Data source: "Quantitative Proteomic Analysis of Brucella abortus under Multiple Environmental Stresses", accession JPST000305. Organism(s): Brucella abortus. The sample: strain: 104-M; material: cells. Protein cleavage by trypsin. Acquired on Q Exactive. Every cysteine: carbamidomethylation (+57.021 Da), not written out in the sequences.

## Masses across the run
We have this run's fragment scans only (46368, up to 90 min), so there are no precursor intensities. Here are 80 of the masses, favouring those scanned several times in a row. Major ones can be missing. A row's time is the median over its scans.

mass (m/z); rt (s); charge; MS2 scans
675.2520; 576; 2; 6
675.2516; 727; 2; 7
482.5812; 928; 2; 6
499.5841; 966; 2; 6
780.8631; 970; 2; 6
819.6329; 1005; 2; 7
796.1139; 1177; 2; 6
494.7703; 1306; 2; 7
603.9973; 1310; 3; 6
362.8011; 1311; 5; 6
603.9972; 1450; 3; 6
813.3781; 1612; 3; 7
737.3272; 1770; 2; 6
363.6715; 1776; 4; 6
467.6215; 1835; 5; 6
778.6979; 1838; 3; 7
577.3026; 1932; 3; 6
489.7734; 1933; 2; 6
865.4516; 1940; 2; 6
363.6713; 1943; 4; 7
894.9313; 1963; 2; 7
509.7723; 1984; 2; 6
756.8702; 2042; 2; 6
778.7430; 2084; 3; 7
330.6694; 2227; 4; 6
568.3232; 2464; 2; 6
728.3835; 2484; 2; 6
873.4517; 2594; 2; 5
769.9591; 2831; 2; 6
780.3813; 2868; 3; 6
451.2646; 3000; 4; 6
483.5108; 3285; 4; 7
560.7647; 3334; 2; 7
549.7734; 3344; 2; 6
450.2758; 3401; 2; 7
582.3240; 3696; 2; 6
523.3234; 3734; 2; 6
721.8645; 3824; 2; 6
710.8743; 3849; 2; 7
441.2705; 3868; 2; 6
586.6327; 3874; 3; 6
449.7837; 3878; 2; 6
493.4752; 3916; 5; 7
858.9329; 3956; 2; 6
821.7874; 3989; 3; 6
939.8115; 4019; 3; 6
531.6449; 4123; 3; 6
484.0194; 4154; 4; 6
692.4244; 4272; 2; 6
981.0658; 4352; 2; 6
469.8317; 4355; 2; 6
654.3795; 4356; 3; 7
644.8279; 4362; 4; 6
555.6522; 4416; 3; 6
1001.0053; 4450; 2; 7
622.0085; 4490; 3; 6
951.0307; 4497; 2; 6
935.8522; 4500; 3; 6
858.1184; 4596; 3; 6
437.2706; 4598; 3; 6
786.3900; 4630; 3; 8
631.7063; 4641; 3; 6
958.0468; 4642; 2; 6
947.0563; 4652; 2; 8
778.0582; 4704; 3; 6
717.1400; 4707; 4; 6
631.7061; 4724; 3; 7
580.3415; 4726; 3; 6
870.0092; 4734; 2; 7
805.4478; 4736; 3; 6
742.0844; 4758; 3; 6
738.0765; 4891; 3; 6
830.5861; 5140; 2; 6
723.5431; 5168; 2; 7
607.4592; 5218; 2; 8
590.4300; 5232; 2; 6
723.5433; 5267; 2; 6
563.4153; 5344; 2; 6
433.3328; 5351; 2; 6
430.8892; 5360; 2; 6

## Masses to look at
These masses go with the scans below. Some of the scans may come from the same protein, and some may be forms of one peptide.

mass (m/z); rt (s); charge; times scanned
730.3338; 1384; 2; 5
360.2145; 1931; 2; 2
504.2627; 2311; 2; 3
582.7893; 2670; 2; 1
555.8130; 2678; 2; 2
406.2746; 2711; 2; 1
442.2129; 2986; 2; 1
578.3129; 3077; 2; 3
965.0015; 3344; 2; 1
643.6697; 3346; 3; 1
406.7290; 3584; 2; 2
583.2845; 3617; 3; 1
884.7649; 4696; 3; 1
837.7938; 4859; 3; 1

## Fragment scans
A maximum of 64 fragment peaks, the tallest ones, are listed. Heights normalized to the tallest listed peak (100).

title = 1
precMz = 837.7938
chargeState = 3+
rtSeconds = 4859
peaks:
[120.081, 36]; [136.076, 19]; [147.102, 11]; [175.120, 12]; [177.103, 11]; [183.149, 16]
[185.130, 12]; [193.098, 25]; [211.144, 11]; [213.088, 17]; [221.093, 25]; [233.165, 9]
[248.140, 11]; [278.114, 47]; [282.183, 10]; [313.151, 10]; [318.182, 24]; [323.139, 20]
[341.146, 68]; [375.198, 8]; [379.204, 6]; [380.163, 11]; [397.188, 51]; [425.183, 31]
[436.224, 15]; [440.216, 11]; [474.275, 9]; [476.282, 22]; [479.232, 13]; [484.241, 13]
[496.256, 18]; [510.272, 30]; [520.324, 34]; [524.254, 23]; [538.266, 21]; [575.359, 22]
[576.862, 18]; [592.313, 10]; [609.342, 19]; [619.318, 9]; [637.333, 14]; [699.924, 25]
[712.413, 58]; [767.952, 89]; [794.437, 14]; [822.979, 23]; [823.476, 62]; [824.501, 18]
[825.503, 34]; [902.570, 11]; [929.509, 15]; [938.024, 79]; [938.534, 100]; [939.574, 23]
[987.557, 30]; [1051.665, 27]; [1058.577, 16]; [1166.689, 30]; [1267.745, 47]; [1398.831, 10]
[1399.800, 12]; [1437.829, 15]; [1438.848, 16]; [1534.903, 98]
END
Ranked matches:
1. GYGFIVPDQPGLTDILLHVTSLR: 99%
Interpreted peaks:
120.081 → imm F
136.076 → imm Y
175.120 → y1+
193.098 → a2+
213.088 → PD internal
221.093 → b2+
278.114 → b3+
318.182 → GFI internal
341.146 → PDQ internal
397.188 → a4+
425.183 → b4+
440.216 → VPDQ internal
476.282 → y4+
484.241 → PGLTD internal
510.272 → a5+
538.266 → b5+
575.359 → y5+
609.342 → a6+
619.318 → b6-H2O+
637.333 → b6+
712.413 → y6+
767.952 → y14++
822.979 → y15-H2O++
823.476 → y15-NH3++
825.503 → y7+
929.509 → y17-NH3++
938.024 → y17++
987.557 → y18++
1051.665 → y9+
1166.689 → y10+
1267.745 → y11+
1534.903 → y14+

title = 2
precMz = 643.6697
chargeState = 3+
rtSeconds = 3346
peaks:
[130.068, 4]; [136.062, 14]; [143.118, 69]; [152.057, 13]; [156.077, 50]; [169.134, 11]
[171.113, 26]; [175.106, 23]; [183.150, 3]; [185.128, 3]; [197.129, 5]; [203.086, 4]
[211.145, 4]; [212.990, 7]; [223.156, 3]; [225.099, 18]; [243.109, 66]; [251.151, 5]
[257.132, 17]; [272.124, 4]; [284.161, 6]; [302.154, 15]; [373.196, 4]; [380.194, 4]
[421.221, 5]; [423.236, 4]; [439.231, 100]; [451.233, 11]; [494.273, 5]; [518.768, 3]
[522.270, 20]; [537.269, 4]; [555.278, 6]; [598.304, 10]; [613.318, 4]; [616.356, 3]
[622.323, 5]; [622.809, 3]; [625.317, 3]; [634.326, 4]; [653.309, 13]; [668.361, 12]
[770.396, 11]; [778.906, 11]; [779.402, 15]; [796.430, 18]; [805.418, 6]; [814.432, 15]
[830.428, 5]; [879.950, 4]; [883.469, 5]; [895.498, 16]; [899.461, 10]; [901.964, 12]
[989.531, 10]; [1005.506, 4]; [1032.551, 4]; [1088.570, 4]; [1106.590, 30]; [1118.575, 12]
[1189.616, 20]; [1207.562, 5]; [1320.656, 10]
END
Ranked matches:
1. GLMAAEIHPDIGTAIPVSH: 90%
Interpreted peaks:
143.118 → a2+
156.077 → y1+
169.134 → PV-CO internal
171.113 → b2+
183.150 → IP-CO internal
185.128 → AI internal
197.129 → PV internal
203.086 → MA internal
211.145 → IP internal
223.156 → IH-CO internal
225.099 → y2-H2O+
243.109 → y2+
251.151 → IH internal
272.124 → AAE internal
284.161 → PVS internal
302.154 → b3+
373.196 → b4+
380.194 → EIH internal
421.221 → y4-H2O+
439.231 → y4+
451.233 → AEIH internal
555.278 → PDIGTA internal
613.318 → y12-H2O++
622.323 → y12++
778.906 → y15++
779.402 → y15++ 13C
814.432 → y16++
879.950 → y17++
1088.570 → y11-H2O+
1106.590 → y11+

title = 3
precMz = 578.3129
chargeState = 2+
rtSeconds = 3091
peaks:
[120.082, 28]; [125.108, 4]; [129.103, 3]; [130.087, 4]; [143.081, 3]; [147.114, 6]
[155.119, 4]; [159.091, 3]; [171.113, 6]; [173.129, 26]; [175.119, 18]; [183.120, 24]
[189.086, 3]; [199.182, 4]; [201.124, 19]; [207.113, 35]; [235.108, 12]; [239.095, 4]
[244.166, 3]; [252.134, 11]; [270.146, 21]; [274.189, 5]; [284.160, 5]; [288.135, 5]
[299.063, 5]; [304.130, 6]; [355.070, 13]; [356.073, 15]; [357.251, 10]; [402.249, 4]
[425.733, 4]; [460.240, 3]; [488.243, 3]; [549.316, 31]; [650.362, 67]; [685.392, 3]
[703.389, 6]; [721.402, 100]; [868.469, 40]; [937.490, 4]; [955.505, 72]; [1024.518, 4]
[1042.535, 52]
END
Ranked matches:
1. LSSFATFQVR: 99%
Interpreted peaks:
120.082 → imm F
173.129 → a2+
175.119 → y1+
201.124 → b2+
207.113 → SF-CO internal
235.108 → SF internal
270.146 → b3-H2O+
274.189 → y2+
402.249 → y3+
425.733 → y7-H2O++
549.316 → y4+
650.362 → y5+
703.389 → y6-H2O+
721.402 → y6+
868.469 → y7+
937.490 → y8-H2O+
955.505 → y8+
1024.518 → y9-H2O+
1042.535 → y9+

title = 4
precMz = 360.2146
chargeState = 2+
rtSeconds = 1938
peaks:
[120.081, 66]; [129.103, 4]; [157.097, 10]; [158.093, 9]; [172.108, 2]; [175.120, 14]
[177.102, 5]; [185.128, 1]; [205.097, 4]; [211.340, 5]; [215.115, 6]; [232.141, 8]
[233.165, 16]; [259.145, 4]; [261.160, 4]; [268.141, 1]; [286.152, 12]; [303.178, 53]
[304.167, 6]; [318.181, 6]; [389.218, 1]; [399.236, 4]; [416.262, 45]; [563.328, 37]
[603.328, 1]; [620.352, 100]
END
Ranked matches:
1. VVFAAGR: 95%
Interpreted peaks:
120.081 → imm F
158.093 → y1-NH3+
175.120 → y1+
215.115 → y2-NH3+
232.141 → y2+
286.152 → y3-NH3+
303.178 → y3+
318.181 → VFA internal
389.218 → VFAA internal
399.236 → b4-H2O+
603.328 → y6-NH3+
620.352 → y6+

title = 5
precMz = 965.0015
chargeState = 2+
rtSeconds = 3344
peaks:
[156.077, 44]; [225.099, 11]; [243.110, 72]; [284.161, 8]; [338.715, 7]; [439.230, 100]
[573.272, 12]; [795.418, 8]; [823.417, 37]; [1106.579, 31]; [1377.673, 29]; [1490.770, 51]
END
The same neutral mass as scan 2, in a different charge state and at about the same time. Shared peaks include that scan's y1+, y2+, y4+ and y11+.
Ranked matches:
1. GLMAAEIHPDIGTAIPVSH: 90%
Interpreted peaks:
156.077 → y1+
225.099 → y2-H2O+
243.110 → y2+
284.161 → PVS internal
439.230 → y4+
573.272 → b6+
795.418 → a8+
823.417 → b8+
1106.579 → y11+
1377.673 → b14+
1490.770 → b15+

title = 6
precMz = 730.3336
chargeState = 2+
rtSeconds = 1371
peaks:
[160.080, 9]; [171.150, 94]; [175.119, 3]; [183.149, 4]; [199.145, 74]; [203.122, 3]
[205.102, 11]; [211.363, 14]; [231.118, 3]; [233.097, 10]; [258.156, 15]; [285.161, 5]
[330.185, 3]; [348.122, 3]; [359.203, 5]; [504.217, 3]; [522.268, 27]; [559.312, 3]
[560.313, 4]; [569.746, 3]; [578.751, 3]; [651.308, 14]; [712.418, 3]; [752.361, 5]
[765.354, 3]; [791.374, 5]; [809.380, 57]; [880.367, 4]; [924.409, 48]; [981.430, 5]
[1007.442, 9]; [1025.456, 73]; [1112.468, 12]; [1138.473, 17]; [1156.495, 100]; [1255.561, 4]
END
Ranked matches: unidentified

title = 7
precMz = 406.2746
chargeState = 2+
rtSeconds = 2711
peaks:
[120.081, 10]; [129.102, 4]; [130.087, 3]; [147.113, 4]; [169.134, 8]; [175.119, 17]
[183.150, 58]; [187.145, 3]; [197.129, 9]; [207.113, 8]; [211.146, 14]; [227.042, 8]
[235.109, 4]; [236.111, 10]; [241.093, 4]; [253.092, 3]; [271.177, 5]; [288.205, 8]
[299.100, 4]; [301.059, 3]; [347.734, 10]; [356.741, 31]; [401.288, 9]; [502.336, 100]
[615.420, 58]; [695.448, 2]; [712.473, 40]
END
Ranked matches:
1. VPITILR: 99%
Interpreted peaks:
169.134 → a2+
175.119 → y1+
183.150 → PI-CO internal
197.129 → b2+
211.146 → PI internal
271.177 → y2-NH3+
288.205 → y2+
347.734 → y6-H2O++
356.741 → y6++
401.288 → y3+
502.336 → y4+
615.420 → y5+
695.448 → y6-NH3+
712.473 → y6+

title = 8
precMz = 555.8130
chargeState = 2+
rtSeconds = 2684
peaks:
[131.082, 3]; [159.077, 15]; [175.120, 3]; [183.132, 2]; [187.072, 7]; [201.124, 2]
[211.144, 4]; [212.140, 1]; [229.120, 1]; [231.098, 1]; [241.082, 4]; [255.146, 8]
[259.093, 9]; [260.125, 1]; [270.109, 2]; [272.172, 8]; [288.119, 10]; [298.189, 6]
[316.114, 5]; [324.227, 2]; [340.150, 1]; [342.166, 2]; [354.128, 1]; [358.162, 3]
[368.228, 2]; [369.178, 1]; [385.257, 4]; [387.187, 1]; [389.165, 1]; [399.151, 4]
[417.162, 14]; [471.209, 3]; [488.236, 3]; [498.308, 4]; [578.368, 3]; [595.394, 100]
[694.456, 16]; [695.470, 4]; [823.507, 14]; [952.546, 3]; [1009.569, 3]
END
Ranked matches:
1. TGEEVPILPR: 99%
Interpreted peaks:
131.082 → a2+
159.077 → b2+
175.120 → y1+
187.072 → GE internal
201.124 → EV-CO internal
211.144 → PI internal
229.120 → EV internal
231.098 → EE-CO internal
241.082 → EE-H2O internal
255.146 → y2-NH3+
259.093 → EE internal
260.125 → a3+
270.109 → b3-H2O+
272.172 → y2+
288.119 → b3+
316.114 → GEE internal
324.227 → PIL internal
340.150 → EEV-H2O internal
358.162 → EEV internal
368.228 → y3-NH3+
385.257 → y3+
389.165 → a4+
399.151 → b4-H2O+
417.162 → b4+
578.368 → y5-NH3+
595.394 → y5+
694.456 → y6+
823.507 → y7+
952.546 → y8+
1009.569 → y9+

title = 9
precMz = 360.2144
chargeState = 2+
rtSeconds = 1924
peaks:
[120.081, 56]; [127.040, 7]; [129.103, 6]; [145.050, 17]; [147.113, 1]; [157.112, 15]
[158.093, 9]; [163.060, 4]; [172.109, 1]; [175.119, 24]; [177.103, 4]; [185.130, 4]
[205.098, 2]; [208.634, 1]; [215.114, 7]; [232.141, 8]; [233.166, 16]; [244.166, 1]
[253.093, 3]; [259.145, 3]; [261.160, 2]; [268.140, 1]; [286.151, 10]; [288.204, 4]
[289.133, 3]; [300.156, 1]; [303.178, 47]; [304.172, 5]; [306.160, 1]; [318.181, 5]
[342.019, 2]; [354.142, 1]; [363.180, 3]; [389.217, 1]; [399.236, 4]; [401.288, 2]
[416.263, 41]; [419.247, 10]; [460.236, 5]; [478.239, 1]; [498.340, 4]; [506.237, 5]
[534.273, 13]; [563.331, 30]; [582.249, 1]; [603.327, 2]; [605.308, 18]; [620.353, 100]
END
Same precursor as scan 4 and at about the same time. Shared peaks include that scan's y1+, y2+, y3+ and y6+.
Ranked matches:
1. VVFAAGR: 85%
2. other: 15%
Interpreted peaks:
120.081 → imm F
158.093 → y1-NH3+
175.119 → y1+
215.114 → y2-NH3+
232.141 → y2+
286.151 → y3-NH3+
303.178 → y3+
318.181 → VFA internal
389.217 → VFAA internal
399.236 → b4-H2O+
603.327 → y6-NH3+
620.353 → y6+

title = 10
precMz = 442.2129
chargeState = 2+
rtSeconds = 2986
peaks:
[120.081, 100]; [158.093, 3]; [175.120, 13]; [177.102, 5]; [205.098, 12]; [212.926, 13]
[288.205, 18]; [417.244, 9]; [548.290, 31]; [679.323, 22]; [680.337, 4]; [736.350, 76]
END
Ranked matches:
1. FGMMELR: 99%
Interpreted peaks:
120.081 → imm F
158.093 → y1-NH3+
175.120 → y1+
177.102 → a2+
205.098 → b2+
288.205 → y2+
417.244 → y3+
548.290 → y4+
679.323 → y5+
736.350 → y6+

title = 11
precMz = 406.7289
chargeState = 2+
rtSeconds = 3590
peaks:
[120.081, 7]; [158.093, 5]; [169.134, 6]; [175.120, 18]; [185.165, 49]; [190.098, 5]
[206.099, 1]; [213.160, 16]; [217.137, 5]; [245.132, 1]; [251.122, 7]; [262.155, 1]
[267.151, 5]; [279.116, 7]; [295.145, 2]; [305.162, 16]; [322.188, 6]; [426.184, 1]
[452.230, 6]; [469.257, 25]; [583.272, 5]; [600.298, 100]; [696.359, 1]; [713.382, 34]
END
Ranked matches:
1. VHRGTSR: 60%
2. other: 40%
Interpreted peaks:
158.093 → y1-NH3+
175.120 → y1+
262.155 → y2+
267.151 → b5-H2O++
696.359 → y6-NH3+
713.382 → y6+

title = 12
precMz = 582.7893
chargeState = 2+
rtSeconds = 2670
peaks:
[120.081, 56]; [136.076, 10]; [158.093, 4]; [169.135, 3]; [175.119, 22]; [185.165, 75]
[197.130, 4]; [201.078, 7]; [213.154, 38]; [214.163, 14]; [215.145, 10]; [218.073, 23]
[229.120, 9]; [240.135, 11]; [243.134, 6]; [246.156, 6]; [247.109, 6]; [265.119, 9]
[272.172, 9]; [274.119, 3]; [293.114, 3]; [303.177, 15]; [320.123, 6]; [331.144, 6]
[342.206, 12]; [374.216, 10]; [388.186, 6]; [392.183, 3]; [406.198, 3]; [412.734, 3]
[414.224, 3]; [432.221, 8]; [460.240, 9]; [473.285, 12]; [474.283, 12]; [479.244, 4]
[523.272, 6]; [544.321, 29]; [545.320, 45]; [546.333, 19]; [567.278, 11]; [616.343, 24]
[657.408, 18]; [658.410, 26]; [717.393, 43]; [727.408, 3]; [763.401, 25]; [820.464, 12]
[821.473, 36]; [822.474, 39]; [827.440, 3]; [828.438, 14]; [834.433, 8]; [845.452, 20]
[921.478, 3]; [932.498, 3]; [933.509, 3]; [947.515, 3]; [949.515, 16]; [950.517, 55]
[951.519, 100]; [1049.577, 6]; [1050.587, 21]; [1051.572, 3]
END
Ranked matches:
1. DGFQTALEGAR: 99%
Interpreted peaks:
120.081 → imm F
158.093 → y1-NH3+
175.119 → y1+
246.156 → y2+
303.177 → y3+
320.123 → b3+
414.224 → y8-H2O++
432.221 → y4+
616.343 → y6+
717.393 → y7+
827.440 → y8-H2O+
845.452 → y8+

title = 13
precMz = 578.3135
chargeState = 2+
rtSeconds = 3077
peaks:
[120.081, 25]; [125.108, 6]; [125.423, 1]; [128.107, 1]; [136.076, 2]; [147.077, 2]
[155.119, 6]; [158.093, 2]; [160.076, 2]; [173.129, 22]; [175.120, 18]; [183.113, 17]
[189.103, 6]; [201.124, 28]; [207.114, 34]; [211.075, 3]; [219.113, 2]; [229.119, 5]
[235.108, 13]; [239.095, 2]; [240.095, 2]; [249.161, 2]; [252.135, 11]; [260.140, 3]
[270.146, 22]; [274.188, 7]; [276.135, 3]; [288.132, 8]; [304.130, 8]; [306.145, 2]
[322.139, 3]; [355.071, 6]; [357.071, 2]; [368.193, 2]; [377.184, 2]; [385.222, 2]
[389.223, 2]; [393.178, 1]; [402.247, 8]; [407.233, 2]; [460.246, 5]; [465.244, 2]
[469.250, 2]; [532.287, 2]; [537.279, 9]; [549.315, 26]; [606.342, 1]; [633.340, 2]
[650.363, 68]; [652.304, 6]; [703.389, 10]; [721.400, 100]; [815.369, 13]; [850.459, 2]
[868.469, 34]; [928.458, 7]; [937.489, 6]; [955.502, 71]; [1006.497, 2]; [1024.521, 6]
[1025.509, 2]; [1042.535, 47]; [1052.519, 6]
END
The same precursor as scan 3 and at about the same time. The peaks in common include that scan's y2+, y3+, y4+, y5+, y6+, y7+, y8+ and y9+.
Ranked matches:
1. LSSFATFQVR: 99%
Interpreted peaks:
120.081 → imm F
158.093 → y1-NH3+
173.129 → a2+
175.120 → y1+
183.113 → b2-H2O+
201.124 → b2+
207.114 → SF-CO internal
219.113 → FA internal
235.108 → SF internal
270.146 → b3-H2O+
274.188 → y2+
276.135 → FQ internal
304.130 → SSF-H2O internal
306.145 → SFA internal
322.139 → SSF internal
377.184 → TFQ internal
385.222 → y3-NH3+
393.178 → SSFA internal
402.247 → y3+
469.250 → y8-H2O++
532.287 → y4-NH3+
549.315 → y4+
633.340 → y5-NH3+
650.363 → y5+
703.389 → y6-H2O+
721.400 → y6+
850.459 → y7-H2O+
868.469 → y7+
937.489 → y8-H2O+
955.502 → y8+
1024.521 → y9-H2O+
1025.509 → y9-NH3+
1042.535 → y9+

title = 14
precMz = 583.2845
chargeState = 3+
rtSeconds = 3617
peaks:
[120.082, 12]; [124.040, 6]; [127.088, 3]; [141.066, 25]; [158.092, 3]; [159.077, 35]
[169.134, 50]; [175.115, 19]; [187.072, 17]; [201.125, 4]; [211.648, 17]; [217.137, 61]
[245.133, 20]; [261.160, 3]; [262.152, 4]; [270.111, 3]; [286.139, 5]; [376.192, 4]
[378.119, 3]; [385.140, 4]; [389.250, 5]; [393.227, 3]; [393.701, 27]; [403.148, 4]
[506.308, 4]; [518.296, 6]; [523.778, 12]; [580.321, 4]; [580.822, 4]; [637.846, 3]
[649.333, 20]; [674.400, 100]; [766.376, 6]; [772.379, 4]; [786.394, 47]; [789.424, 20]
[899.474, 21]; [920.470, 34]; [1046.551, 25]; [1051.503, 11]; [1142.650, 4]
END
Ranked matches:
1. GEGTEDIFIHMETLR: 99%
Interpreted peaks:
120.082 → imm F
158.092 → y1-NH3+
159.077 → a2+
187.072 → b2+
389.250 → y3+
393.701 → y6++
403.148 → GTED internal
518.296 → y4+
523.778 → y8++
580.321 → y9++
580.822 → y9++ 13C
649.333 → y5+
772.379 → y13-H2O++
786.394 → y6+
899.474 → y7+
1046.551 → y8+
Another precursor seems to contribute: IMMDPALFAR, 2+, precursor 582.80. Ions: b2+ 245.133, y3+ 393.227, y4+ 506.308, y6+ 674.400, y7+ 789.424, y8+ 920.470, y9+ 1051.503

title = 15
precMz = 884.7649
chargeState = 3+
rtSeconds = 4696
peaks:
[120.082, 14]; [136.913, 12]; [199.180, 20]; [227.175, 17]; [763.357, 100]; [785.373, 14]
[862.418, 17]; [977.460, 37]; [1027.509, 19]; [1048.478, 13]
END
Ranked matches:
1. ILEPTDTWAIFDTTADVPAMMGTR: 90%
Interpreted peaks:
120.082 → imm F
199.180 → a2+
227.175 → b2+
763.357 → y7+
862.418 → y8+
977.460 → y9+
1027.509 → b9+
1048.478 → y10+

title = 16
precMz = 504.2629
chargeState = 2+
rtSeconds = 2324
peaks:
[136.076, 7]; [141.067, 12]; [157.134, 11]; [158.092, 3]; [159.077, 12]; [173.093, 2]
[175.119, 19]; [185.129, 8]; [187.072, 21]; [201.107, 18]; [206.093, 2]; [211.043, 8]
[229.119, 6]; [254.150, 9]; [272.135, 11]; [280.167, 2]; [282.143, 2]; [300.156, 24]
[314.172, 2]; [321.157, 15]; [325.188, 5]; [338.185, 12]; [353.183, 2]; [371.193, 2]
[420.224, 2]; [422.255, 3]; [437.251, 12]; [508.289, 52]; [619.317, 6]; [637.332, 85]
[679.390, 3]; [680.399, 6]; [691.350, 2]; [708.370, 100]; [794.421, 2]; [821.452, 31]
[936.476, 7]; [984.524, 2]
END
Ranked matches:
1. ADLAEAVYR: 99%
Interpreted peaks:
136.076 → imm Y
157.134 → LA-CO internal
158.092 → y1-NH3+
159.077 → a2+
175.119 → y1+
185.129 → LA internal
187.072 → b2+
229.119 → DL internal
282.143 → b3-H2O+
300.156 → b3+
314.172 → LAE internal
321.157 → y2-NH3+
338.185 → y2+
353.183 → b4-H2O+
371.193 → b4+
420.224 → y3-NH3+
437.251 → y3+
508.289 → y4+
619.317 → y5-H2O+
637.332 → y5+
708.370 → y6+
821.452 → y7+
936.476 → y8+

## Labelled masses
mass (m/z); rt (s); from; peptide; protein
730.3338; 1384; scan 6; unknown; -
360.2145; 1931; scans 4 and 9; VVFAAGR; Amino acid carrier family protein (Q577P2)
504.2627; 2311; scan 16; ADLAEAVYR; ihfA
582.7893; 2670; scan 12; DGFQTALEGAR; Cold-shock family protein (Q57CM8)
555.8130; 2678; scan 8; TGEEVPILPR; ihfA
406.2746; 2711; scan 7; VPITILR; Amino acid carrier family protein (Q577P2)
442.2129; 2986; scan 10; FGMMELR; Cold-shock family protein (Q57CM8)
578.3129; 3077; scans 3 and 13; LSSFATFQVR; ihfA
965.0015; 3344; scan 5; GLMAAEIHPDIGTAIPVSH; Cold-shock family protein (Q57CM8)
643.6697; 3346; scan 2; GLMAAEIHPDIGTAIPVSH; Cold-shock family protein (Q57CM8)
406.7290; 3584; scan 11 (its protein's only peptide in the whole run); VHRGTSR (uncertain); BruAb2_0796, if the peptide is right (rests on one peptide)
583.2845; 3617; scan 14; GEGTEDIFIHMETLR; Cold-shock family protein (Q57CM8)
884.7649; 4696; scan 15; ILEPTDTWAIFDTTADVPAMMGTR; Uncharacterized protein (Q57EN3)
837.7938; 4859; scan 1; GYGFIVPDQPGLTDILLHVTSLR; Cold-shock family protein (Q57CM8)

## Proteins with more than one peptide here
- Scans 1, 2, 5, 10, 12 and 14: 5 peptides of Cold-shock family protein (BruAb1_1268, Q57CM8). These scans cover residues 38-60, 62-72, 138-152, 154-160 and 175-193 of its 193 residues.
- Scans 3, 8, 13 and 16: 3 peptides of Integration host factor subunit alpha (ihfA, Q57DX3). These scans cover residues 9-17, 49-58 and 70-79 of its 107 residues.
- Scans 4, 7 and 9: 2 peptides of Amino acid carrier family protein (BruAb2_0740, Q577P2). These scans cover residues 46-52 and 383-389 of its 477 residues.